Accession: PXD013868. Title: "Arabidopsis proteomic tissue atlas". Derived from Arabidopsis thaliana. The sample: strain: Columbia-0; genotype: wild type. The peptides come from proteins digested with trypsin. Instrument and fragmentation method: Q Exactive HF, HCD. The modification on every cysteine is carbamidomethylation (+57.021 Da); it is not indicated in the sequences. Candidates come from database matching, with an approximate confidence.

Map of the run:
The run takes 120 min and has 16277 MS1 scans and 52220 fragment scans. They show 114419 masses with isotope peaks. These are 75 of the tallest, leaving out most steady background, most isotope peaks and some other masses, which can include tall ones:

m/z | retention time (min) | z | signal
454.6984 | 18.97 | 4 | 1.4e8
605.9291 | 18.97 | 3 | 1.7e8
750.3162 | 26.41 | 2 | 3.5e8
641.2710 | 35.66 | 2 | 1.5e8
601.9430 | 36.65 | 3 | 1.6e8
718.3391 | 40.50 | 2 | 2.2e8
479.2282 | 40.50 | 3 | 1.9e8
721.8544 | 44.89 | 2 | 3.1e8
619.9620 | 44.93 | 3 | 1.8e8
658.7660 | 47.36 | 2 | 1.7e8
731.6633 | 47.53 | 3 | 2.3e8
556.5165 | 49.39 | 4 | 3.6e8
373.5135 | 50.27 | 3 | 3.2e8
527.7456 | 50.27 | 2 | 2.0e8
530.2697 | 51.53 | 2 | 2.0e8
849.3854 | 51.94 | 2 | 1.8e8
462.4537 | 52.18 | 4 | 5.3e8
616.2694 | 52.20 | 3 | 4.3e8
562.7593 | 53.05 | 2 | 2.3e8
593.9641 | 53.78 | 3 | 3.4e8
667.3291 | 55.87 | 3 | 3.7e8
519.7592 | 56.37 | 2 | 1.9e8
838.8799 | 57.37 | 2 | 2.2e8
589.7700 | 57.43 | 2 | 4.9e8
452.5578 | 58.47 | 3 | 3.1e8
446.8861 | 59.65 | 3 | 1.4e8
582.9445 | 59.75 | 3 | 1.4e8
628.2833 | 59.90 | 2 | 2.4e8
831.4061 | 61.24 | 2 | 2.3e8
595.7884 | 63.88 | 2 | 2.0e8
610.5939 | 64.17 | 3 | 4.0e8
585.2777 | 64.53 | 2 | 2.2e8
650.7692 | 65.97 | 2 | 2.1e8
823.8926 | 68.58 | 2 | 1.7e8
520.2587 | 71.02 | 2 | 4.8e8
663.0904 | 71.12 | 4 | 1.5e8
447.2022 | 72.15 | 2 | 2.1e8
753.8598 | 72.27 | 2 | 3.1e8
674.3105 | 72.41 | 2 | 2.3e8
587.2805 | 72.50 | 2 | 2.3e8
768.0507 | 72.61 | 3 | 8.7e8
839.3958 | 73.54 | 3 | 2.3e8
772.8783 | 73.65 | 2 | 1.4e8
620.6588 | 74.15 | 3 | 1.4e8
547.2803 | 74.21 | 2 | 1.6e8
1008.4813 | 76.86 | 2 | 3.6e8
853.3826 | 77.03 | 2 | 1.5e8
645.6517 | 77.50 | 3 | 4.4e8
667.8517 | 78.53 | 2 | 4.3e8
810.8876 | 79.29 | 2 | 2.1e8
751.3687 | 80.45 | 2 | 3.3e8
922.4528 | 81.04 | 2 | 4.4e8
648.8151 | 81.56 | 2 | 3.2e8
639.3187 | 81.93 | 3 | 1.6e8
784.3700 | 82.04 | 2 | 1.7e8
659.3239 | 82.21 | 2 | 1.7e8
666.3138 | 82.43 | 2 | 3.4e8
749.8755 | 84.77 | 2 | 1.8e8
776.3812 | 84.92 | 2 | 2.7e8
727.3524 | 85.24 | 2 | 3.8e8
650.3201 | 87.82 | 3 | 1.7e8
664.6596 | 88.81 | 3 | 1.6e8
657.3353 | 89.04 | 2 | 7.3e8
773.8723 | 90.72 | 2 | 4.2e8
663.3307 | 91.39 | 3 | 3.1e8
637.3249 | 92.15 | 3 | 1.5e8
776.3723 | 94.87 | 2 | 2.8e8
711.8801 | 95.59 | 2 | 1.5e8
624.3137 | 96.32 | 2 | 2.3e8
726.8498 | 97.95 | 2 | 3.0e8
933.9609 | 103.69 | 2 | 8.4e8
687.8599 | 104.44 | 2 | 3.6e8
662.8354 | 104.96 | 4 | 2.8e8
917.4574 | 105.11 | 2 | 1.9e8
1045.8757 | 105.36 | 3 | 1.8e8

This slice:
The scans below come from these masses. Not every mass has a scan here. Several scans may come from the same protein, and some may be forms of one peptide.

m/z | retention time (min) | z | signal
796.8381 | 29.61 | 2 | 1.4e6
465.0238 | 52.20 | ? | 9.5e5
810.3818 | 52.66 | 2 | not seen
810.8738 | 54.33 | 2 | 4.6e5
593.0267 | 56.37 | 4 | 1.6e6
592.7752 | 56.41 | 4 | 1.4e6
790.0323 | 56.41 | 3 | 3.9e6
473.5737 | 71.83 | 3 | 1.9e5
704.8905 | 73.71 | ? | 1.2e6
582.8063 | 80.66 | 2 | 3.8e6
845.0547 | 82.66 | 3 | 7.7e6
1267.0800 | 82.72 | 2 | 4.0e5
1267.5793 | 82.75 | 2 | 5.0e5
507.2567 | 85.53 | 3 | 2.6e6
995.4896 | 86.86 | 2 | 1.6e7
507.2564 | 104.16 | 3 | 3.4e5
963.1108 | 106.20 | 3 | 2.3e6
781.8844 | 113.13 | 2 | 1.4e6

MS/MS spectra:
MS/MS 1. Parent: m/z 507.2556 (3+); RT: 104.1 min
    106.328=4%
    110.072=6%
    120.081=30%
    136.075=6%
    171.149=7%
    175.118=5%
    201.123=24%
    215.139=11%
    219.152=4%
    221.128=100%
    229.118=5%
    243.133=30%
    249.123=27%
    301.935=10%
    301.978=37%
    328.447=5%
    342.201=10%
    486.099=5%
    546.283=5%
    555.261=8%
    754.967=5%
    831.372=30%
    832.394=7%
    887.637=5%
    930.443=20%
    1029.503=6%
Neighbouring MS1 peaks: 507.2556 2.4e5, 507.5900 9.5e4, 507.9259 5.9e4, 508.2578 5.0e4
Fragment annotation: {"110.072": "immonium H", "120.081": "immonium F", "175.118": "y1", "201.123": "internal EV-28", "215.139": "internal IE-28", "221.128": "a2", "229.118": "internal EV", "243.133": "internal IE", "249.123": "b2", "342.201": "internal IEV", "555.261": "y4", "831.372": "y6", "930.443": "y7", "1029.503": "y8"}
Best hit: TFIEVVFENHER (99%)

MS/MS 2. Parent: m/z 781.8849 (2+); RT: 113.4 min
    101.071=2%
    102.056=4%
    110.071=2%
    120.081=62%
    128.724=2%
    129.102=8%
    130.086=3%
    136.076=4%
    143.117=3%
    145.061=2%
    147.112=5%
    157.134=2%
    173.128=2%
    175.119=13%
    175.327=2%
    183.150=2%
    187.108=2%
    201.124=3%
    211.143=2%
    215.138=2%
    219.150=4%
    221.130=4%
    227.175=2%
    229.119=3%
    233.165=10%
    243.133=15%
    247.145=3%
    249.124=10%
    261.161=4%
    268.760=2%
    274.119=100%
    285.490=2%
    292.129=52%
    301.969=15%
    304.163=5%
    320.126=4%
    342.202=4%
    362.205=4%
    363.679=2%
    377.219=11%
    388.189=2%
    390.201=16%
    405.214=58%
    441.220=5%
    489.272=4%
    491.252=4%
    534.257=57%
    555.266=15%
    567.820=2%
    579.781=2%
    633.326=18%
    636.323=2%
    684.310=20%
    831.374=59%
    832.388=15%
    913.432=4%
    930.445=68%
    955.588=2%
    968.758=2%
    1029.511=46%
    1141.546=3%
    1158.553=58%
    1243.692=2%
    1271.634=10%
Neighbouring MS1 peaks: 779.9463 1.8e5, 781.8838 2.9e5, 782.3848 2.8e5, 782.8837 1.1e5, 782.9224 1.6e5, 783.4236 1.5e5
Relative to scan 1, the neutral mass is about 43.01 Da heavier. Shared peaks include that scan's y1, y4, y6, y7 and y8. Shifted by that mass: that scan's b2 to 292.129.
Fragment annotation: {"102.056": "immonium E", "110.071": "immonium H", "120.081": "immonium F", "145.061": "b1", "175.119": "y1", "201.124": "internal EV-28", "215.138": "internal IE-28", "219.150": "internal VF-28", "229.119": "internal EV", "233.165": "internal FI-28", "243.133": "internal IE", "247.145": "internal VF", "261.161": "internal FI", "274.119": "b2-18", "292.129": "b2", "304.163": "y2", "342.202": "internal IEV", "377.219": "a3", "390.201": "internal FIE", "405.214": "b3", "441.220": "y3", "489.272": "internal FIEV", "534.257": "b4", "555.266": "y4", "579.781": "y9^2", "633.326": "b5", "636.323": "y10^2", "684.310": "y5", "831.374": "y6", "930.445": "y7", "1029.511": "y8", "1158.553": "y9", "1271.634": "y10"}
Best hit: (+43.01)-TFIEVVFENHER (90%)

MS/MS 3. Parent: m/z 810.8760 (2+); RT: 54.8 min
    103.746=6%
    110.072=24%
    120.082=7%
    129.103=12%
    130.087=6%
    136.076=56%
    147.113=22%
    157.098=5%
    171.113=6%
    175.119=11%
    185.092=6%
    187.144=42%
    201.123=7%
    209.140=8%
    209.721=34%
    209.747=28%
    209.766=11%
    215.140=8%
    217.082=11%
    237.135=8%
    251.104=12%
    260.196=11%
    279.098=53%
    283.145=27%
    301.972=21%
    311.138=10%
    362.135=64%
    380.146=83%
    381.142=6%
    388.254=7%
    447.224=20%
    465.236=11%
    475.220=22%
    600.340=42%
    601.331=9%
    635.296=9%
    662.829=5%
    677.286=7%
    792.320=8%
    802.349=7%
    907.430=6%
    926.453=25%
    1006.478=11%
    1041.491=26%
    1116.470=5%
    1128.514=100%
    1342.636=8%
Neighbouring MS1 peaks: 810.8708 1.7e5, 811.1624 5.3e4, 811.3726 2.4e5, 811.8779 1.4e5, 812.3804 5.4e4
Fragment annotation: {"129.103": "y1-18", "130.087": "y1-17", "136.076": "immonium Y", "147.113": "y1", "187.144": "internal TI-28", "201.123": "internal IS", "215.140": "internal TI", "217.082": "internal DT", "251.104": "a2", "260.196": "y2", "279.098": "b2", "362.135": "b3-18", "380.146": "b3", "388.254": "y3", "475.220": "b4-18", "600.340": "y5", "662.829": "y12-18^2", "677.286": "b6-18", "792.320": "b7-17", "802.349": "prec-17^2", "926.453": "y8", "1041.491": "y9", "1128.514": "y10", "1342.636": "y12"}
Best hit: YDTISDNPN(+0.98)PDQIK (65%) / YDTISDN(+0.98)PNPDQIK (30%)
Too few site-determining ions to place the modification firmly.

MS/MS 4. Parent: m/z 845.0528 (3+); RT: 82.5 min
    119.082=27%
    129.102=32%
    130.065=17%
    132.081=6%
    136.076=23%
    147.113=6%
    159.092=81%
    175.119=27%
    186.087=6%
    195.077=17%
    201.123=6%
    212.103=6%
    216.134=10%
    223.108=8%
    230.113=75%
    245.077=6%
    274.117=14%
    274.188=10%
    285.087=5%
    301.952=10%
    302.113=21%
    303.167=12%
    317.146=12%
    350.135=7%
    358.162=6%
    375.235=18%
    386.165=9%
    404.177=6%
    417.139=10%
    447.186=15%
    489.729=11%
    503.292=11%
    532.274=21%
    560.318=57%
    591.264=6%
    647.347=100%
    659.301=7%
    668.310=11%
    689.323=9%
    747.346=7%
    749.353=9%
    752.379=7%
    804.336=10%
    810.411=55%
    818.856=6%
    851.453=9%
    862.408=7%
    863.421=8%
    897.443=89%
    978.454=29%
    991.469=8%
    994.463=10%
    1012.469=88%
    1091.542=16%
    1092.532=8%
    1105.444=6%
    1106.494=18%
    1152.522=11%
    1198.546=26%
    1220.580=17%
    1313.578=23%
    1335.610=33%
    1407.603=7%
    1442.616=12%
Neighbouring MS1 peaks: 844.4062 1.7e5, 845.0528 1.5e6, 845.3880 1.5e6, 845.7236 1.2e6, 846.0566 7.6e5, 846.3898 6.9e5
Fragment annotation: {"136.076": "immonium Y", "159.092": "immonium W", "175.119": "y1", "186.087": "internal GQ", "201.123": "internal TV", "212.103": "b2-18", "216.134": "internal SK", "230.113": "b2", "245.077": "internal ED", "274.117": "internal DW-28", "274.188": "y2", "302.113": "internal DW", "303.167": "internal SSK", "317.146": "b3", "350.135": "internal SFD", "358.162": "internal DIE", "375.235": "y3", "386.165": "b4-18", "404.177": "b4", "417.139": "internal DWD", "447.186": "internal PSFD", "489.729": "b9^2", "503.292": "y4", "532.274": "b5", "560.318": "y5", "591.264": "y10-17^2", "647.347": "y6", "659.301": "b12-18^2", "668.310": "b12^2", "810.411": "y7", "818.856": "b14^2", "863.421": "b8", "897.443": "y8", "978.454": "b9", "994.463": "y9-18", "1012.469": "y9", "1091.542": "b10", "1152.522": "y20^2", "1198.546": "y10", "1220.580": "b11", "1313.578": "y11", "1335.610": "b12", "1442.616": "y12"}
Best hit: TQSSKPSFDIEDWDSYSGQTVR (99%)

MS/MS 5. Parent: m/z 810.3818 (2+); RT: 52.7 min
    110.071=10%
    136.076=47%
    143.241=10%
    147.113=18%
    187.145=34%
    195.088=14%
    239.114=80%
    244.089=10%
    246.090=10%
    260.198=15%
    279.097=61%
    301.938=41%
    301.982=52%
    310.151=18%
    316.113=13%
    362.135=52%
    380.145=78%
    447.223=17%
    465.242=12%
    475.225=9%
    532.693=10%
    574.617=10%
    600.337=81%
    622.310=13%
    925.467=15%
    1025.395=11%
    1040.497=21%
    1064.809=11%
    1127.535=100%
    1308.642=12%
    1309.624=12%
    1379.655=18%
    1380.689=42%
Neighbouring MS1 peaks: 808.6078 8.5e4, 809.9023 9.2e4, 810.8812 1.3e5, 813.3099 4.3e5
Fragment annotation: {"136.076": "immonium Y", "147.113": "y1", "260.198": "y2", "279.097": "b2", "362.135": "b3-18", "380.145": "b3", "475.225": "b4-18", "600.337": "y5", "925.467": "y8", "1040.497": "y9", "1127.535": "y10"}
Best hit: YDTISDNPNPDQIK (99%)

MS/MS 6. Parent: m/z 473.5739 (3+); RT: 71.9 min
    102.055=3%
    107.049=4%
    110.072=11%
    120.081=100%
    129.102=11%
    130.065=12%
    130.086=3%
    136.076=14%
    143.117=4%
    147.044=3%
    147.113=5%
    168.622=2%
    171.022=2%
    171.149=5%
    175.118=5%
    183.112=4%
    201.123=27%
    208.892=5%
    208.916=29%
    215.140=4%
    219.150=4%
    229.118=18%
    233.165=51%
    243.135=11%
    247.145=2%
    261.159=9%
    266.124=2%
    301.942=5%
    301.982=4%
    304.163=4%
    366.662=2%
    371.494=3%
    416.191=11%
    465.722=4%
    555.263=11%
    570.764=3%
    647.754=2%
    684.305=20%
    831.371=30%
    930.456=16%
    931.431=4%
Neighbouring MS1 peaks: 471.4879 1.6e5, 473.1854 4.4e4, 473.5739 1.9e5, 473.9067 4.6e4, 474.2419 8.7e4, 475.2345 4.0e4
Relative to scan 1, the neutral mass is about 101.05 Da lighter. Recurring here: scan 1's y1, y4 and y6.
Fragment annotation: {"102.055": "immonium E", "110.072": "immonium H", "120.081": "immonium F", "175.118": "y1", "201.123": "internal EV-28", "215.140": "internal IE-28", "219.150": "internal VF-28", "229.118": "internal EV", "233.165": "a2", "243.135": "internal IE", "247.145": "internal VF", "261.159": "b2", "304.163": "y2", "416.191": "y6^2", "465.722": "y7^2", "555.263": "y4", "684.305": "y5", "831.371": "y6"}
Best hit: FIEVVFENHER (99%)

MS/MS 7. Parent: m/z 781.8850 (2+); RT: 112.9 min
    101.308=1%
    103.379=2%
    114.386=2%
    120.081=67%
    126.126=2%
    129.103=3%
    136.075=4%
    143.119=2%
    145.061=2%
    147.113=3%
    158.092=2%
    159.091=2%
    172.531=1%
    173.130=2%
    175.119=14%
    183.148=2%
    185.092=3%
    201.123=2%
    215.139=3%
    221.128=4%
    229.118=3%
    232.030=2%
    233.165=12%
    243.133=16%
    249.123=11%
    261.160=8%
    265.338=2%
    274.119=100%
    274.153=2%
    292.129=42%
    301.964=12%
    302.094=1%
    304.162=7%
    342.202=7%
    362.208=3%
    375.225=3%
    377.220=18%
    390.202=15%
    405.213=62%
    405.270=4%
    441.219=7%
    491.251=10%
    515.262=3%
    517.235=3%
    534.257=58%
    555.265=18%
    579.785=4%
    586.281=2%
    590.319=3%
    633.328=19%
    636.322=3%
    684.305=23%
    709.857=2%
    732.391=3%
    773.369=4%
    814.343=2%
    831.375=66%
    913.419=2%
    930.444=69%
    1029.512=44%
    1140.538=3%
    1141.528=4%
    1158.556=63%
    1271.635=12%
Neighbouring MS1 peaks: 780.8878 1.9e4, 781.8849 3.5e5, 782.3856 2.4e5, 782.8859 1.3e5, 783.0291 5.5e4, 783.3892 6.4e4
Same precursor as scan 2. Recurring here: that scan's y5, y6, y7, y8, y9, y9^2, y10 and y10^2.
Fragment annotation: {"120.081": "immonium F", "145.061": "b1", "158.092": "y1-17", "175.119": "y1", "201.123": "internal EV-28", "215.139": "internal IE-28", "229.118": "internal EV", "233.165": "internal FI-28", "243.133": "internal IE", "261.160": "internal FI", "274.119": "b2-18", "292.129": "b2", "304.162": "y2", "342.202": "internal IEV", "377.220": "a3", "390.202": "internal FIE", "405.213": "b3", "441.219": "y3", "515.262": "y8^2", "534.257": "b4", "555.265": "y4", "579.785": "y9^2", "633.328": "b5", "636.322": "y10^2", "684.305": "y5", "709.857": "y11^2", "732.391": "b6", "773.369": "prec-17^2", "814.343": "y6-17", "831.375": "y6", "913.419": "y7-17", "930.444": "y7", "1029.512": "y8", "1140.538": "y9-18", "1141.528": "y9-17", "1158.556": "y9", "1271.635": "y10"}
Best hit: (+43.01)-TFIEVVFENHER (90%)

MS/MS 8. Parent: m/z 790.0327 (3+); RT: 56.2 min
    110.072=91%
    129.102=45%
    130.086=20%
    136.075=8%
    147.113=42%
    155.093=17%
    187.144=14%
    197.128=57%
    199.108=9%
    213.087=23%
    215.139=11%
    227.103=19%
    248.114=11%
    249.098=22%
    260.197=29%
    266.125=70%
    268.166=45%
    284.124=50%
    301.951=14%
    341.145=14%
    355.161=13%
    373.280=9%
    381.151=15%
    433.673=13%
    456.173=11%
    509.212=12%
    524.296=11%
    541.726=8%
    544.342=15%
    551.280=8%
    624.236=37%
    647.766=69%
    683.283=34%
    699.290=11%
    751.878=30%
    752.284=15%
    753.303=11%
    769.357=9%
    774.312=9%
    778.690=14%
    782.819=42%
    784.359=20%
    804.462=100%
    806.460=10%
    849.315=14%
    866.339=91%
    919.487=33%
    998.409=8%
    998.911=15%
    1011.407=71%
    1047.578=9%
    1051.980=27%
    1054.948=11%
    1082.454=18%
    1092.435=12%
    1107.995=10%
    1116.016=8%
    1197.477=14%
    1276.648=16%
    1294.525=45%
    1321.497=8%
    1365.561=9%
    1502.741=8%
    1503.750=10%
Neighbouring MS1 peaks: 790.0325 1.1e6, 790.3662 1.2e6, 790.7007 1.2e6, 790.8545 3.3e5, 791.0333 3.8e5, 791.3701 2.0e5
Fragment annotation: {"110.072": "immonium H", "129.102": "y1-18", "130.086": "y1-17", "136.075": "immonium Y", "147.113": "y1", "187.144": "y3^2", "199.108": "internal PE-28", "213.087": "internal DP", "227.103": "internal PE", "248.114": "b2-18", "249.098": "b2-17", "260.197": "y2", "266.125": "b2", "341.145": "internal NPE", "373.280": "y3", "381.151": "b3", "433.673": "b7^2", "456.173": "internal PEND", "509.212": "b4", "524.296": "y9^2", "544.342": "y5", "624.236": "b5", "699.290": "internal PENDKD", "751.878": "y13^2", "774.312": "b13-17^2", "782.819": "b13^2", "784.359": "prec-17^3", "804.462": "y7", "849.315": "b7-17", "866.339": "b7", "919.487": "y8", "998.409": "b17^2", "998.911": "b17^2 isotope", "1047.578": "y9", "1051.980": "y18^2", "1054.948": "b18^2", "1092.435": "b9", "1116.016": "y19^2", "1276.648": "y11", "1321.497": "b11", "1502.741": "y13", "1503.750": "y13 isotope"}
Best hit: HQDQDQNPENDKDPYGNLLK (99%)
Likely also present: ITAPDAPYDDDQMK/2 at m/z 790.35, with b2 215.139, y8 1011.407, y10 1197.477, y11 1294.525, y12 1365.561

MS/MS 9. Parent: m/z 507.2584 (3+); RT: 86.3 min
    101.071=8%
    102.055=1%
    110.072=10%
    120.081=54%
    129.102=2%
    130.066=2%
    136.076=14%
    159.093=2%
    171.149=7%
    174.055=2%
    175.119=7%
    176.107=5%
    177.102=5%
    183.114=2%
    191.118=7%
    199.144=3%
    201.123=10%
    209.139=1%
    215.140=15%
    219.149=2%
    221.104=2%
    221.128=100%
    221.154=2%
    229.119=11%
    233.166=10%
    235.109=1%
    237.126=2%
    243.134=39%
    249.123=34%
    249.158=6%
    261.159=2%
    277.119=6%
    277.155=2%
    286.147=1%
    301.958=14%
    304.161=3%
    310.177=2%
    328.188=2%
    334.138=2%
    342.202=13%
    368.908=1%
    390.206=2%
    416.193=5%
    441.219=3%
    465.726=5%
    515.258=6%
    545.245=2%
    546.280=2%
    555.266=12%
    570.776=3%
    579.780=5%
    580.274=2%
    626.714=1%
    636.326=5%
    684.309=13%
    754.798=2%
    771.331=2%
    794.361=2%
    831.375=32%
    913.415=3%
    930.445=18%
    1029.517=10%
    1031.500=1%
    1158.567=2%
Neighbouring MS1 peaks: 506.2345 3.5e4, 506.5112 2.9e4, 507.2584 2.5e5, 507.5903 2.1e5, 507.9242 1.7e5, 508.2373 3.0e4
Same precursor as scan 1, but 18 min earlier. Shared peaks include that scan's b2, y1, y4, y6, y7 and y8.
Fragment annotation: {"102.055": "immonium E", "110.072": "immonium H", "120.081": "immonium F", "171.149": "internal VV-28", "175.119": "y1", "199.144": "internal VV", "201.123": "internal EV-28", "215.140": "internal IE-28", "221.128": "a2", "229.119": "internal EV", "233.166": "internal FI-28", "243.134": "internal IE", "249.123": "b2", "261.159": "internal FI", "277.119": "internal FE", "286.147": "y2-18", "304.161": "y2", "310.177": "internal EVV-18", "328.188": "internal EVV", "342.202": "internal IEV", "390.206": "internal FIE", "416.193": "y6^2", "441.219": "y3", "465.726": "y7^2", "515.258": "y8^2", "555.266": "y4", "570.776": "y9-18^2", "579.780": "y9^2", "636.326": "y10^2", "684.309": "y5", "831.375": "y6", "913.415": "y7-17", "930.445": "y7", "1029.517": "y8", "1158.567": "y9"}
Best hit: TFIEVVFENHER (99%)

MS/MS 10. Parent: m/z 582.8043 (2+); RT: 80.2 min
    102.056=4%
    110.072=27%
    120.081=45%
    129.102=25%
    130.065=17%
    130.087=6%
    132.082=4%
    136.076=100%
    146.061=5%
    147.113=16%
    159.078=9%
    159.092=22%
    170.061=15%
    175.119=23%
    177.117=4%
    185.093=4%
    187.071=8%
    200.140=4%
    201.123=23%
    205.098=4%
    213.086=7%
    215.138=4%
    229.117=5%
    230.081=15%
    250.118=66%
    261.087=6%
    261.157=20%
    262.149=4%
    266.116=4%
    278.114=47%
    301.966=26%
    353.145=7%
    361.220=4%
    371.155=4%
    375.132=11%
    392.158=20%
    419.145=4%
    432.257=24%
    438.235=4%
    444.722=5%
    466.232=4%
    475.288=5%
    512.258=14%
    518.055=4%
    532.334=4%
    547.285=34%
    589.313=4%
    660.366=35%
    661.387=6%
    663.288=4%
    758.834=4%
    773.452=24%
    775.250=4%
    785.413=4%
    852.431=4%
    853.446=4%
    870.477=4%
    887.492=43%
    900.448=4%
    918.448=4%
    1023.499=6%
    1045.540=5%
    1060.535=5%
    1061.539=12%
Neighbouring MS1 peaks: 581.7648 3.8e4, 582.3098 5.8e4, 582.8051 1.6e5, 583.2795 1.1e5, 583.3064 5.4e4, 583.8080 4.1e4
Fragment annotation: {"136.076": "immonium Y", "159.078": "internal DA-28", "175.119": "y1", "187.071": "internal DA", "201.123": "internal LD-28", "229.117": "internal LD", "250.118": "a2", "261.087": "b2-17", "262.149": "y2", "278.114": "b2", "361.220": "y3", "375.132": "b3-17", "392.158": "b3", "432.257": "y4", "547.285": "y5", "660.366": "y6", "773.452": "y7", "870.477": "y8-17", "887.492": "y8"}
Best hit: NYNLLDAVSR (99%)

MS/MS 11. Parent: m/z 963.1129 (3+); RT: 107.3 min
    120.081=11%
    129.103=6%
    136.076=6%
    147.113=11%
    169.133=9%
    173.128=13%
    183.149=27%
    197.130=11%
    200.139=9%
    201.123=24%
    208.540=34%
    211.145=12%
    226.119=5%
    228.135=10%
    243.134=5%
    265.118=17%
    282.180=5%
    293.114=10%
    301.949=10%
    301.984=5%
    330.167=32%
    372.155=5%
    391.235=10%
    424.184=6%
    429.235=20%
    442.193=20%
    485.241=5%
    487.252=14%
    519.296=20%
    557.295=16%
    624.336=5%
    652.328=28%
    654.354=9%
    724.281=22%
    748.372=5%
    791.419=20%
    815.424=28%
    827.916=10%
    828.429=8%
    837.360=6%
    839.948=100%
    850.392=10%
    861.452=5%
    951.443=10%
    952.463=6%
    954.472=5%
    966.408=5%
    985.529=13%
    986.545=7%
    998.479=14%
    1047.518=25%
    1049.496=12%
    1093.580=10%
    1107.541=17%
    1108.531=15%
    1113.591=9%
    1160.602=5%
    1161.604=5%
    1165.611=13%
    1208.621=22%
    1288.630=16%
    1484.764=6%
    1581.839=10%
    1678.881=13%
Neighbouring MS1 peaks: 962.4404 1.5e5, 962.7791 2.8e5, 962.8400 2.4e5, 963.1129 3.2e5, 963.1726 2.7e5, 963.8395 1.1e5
Fragment annotation: no assignments
Best hit: no peptide assigned

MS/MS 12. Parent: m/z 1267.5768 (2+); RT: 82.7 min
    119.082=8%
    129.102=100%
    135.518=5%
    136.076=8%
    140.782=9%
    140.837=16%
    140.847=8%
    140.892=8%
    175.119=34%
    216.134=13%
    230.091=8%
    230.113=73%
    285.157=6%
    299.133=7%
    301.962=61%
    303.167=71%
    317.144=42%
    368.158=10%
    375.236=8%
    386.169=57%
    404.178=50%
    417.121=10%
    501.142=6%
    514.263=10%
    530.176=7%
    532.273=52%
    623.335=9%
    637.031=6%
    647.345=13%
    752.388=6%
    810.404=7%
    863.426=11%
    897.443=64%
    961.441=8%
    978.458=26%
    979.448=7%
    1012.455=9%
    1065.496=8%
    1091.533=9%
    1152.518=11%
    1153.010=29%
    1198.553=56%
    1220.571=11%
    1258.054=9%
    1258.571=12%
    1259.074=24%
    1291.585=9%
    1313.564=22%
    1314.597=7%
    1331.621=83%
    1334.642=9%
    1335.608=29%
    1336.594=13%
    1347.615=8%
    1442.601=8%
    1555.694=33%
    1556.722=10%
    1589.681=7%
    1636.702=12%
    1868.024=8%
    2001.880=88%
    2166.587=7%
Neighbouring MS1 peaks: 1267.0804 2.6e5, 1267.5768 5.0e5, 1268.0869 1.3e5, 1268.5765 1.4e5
Fragment annotation: {"136.076": "immonium Y", "175.119": "y1", "216.134": "internal SK", "230.113": "b2", "285.157": "internal SSK-18", "299.133": "b3-18", "303.167": "internal SSK", "317.144": "b3", "375.236": "y3", "386.169": "b4-18", "404.178": "b4", "514.263": "b5-18", "532.273": "b5", "647.345": "y6", "810.404": "y7", "863.426": "b8", "897.443": "y8", "961.441": "b9-17", "978.458": "b9", "1012.455": "y9", "1065.496": "y18^2", "1091.533": "b10", "1152.518": "y20^2", "1153.010": "y20^2 isotope", "1198.553": "y10", "1220.571": "b11", "1258.054": "prec-18^2", "1258.571": "prec-17^2", "1259.074": "prec-17^2 isotope", "1313.564": "y11", "1335.608": "b12", "1442.601": "y12", "1555.694": "y13", "1636.702": "b14", "2001.880": "y17"}
Best hit: TQSSKPSFDIEDWDSYSGQTVR via the M+1 peak (99%)

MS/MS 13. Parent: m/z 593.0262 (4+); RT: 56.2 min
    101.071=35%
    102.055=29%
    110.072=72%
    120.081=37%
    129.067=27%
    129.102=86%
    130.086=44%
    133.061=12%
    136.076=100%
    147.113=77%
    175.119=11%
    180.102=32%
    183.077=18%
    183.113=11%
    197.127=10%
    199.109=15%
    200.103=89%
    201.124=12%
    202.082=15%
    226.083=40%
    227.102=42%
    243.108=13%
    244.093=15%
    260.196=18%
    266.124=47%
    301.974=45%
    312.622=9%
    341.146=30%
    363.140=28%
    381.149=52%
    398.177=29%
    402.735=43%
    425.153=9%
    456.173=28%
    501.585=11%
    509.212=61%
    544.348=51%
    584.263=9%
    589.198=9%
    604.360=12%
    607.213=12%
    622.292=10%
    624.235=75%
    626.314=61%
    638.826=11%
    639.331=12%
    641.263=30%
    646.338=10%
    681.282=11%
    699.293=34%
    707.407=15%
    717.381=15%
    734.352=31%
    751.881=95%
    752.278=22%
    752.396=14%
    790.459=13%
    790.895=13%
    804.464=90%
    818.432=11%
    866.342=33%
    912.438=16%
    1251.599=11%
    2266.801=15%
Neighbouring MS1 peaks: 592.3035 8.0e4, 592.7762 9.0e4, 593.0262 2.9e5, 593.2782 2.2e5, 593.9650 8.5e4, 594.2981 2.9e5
Fragment annotation: {"101.071": "immonium Q", "102.055": "immonium E", "110.072": "immonium H", "129.102": "y1-18", "130.086": "y1-17", "136.076": "immonium Y", "147.113": "y1", "199.109": "internal PE-28", "227.102": "internal PE", "243.108": "internal QN", "244.093": "internal QD", "260.196": "y2", "266.124": "b2", "312.622": "b5^2", "341.146": "internal NPE", "363.140": "b3-18", "381.149": "b3", "402.735": "y7^2", "425.153": "b7-17^2", "456.173": "internal PEND", "501.585": "y13^3", "509.212": "b4", "544.348": "y5", "584.263": "internal PENDK", "607.213": "b5-17", "624.235": "b5", "638.826": "y11^2", "639.331": "y11^2 isotope", "699.293": "internal PENDKD", "707.407": "y6", "751.881": "y13^2", "804.464": "y7", "866.342": "b7"}
Best hit: HQDQDQNPENDKDPYGNLLK via the M+1 peak (99%)

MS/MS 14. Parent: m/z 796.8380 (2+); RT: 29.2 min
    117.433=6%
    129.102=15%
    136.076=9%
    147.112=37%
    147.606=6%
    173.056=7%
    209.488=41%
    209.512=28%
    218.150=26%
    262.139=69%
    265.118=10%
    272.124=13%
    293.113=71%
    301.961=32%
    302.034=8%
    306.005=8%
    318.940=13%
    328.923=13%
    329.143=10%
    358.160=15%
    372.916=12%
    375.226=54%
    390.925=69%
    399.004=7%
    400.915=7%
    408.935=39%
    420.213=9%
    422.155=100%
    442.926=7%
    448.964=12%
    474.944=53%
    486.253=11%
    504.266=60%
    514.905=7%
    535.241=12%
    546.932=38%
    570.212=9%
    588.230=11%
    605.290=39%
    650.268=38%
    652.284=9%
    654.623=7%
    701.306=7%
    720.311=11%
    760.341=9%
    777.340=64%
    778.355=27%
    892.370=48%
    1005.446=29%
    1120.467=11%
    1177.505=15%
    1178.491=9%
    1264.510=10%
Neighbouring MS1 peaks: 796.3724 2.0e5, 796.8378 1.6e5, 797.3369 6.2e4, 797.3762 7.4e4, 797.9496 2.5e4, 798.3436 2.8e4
Fragment annotation: {"129.102": "a2", "147.112": "y1", "218.150": "y2", "272.124": "b3", "329.143": "b4", "570.212": "b7-18", "588.230": "b7", "605.290": "y6", "652.284": "y14-18^2", "701.306": "b8", "720.311": "y7", "777.340": "y8", "892.370": "y9", "1005.446": "y10", "1120.467": "y11", "1177.505": "y12", "1264.510": "y13"}
Best hit: VGDGSGDLDGN(+0.98)GESNAK (95%)

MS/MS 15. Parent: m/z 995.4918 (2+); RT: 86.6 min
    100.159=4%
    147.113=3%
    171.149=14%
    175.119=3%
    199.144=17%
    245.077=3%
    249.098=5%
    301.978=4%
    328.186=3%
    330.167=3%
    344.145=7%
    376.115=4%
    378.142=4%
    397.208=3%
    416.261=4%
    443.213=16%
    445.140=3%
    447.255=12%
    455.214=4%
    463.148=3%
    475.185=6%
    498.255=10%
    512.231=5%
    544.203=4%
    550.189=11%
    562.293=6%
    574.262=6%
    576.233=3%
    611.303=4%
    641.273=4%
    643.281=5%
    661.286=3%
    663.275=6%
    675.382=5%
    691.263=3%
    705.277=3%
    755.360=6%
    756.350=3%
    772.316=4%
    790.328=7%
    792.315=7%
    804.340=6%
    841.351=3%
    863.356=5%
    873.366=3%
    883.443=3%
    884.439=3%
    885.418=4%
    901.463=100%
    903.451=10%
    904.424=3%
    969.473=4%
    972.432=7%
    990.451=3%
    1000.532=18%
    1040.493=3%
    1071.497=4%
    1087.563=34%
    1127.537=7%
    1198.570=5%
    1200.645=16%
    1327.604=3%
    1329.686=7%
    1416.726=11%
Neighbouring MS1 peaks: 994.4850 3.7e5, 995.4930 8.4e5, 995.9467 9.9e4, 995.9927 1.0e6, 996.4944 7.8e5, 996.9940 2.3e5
Fragment annotation: {"147.113": "y1", "171.149": "a2", "199.144": "b2", "245.077": "internal ED", "328.186": "b3", "330.167": "internal SEL", "344.145": "internal VED", "376.115": "internal EDM", "443.213": "b4", "447.255": "y4", "455.214": "internal PELD", "463.148": "internal EDMS", "475.185": "internal VEDM", "643.281": "b6-18", "661.286": "b6", "772.316": "b7-18", "790.328": "b7", "883.443": "y8-18", "884.439": "y8-17", "901.463": "y8", "972.432": "b9-18", "990.451": "b9", "1000.532": "y9", "1071.497": "b10-18", "1087.563": "y10", "1200.645": "y11", "1329.686": "y12", "1416.726": "y13"}
Best hit: VVEDMSELSVPELDSNVK (99%)

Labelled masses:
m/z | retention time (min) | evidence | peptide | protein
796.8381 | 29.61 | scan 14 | VGDGSGDLDGN(+0.98)GESNAK | Uncharacterized protein (A0A5S9XD64)
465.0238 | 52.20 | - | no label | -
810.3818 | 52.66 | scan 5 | YDTISDNPNPDQIK | SKS12
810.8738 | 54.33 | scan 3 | YDTISDNPN(+0.98)PDQIK (site uncertain) | SKS12
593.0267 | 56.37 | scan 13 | HQDQDQNPENDKDPYGNLLK via the M+1 peak | Uncharacterized protein (A0A5S9XD64)
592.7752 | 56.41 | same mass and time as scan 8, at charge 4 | HQDQDQNPENDKDPYGNLLK | Uncharacterized protein (A0A5S9XD64)
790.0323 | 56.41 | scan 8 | HQDQDQNPENDKDPYGNLLK | Uncharacterized protein (A0A5S9XD64)
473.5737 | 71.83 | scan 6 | FIEVVFENHER | SKS12
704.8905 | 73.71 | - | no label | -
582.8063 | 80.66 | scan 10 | NYNLLDAVSR | SKS12
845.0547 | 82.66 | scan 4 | TQSSKPSFDIEDWDSYSGQTVR | Uncharacterized protein (A0A5S9XD64)
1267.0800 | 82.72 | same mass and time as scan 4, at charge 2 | TQSSKPSFDIEDWDSYSGQTVR | Uncharacterized protein (A0A5S9XD64)
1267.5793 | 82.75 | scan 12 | TQSSKPSFDIEDWDSYSGQTVR via the M+1 peak | Uncharacterized protein (A0A5S9XD64)
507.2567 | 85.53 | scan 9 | TFIEVVFENHER | SKS12
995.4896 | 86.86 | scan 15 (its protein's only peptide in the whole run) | VVEDMSELSVPELDSNVK | HISN8 (rests on one peptide)
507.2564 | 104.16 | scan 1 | TFIEVVFENHER | SKS12
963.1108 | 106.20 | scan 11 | no label | -
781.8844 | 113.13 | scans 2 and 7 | (+43.01)-TFIEVVFENHER | SKS12

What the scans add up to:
- Scans 1, 2, 3, 5, 6, 7, 9 and 10: 4 peptides of At1g55570/T5A14_1 (SKS12, Q9ZVV4). These scans cover residues 400-413, 428-439 and 468-477 of its 555 residues.
- Scans 4, 8, 12, 13 and 14: 3 peptides of Uncharacterized protein (C24_LOCUS13025, A0A5S9XD64). These scans cover residues 60-76, 330-349 and 419-440 of its 838 residues.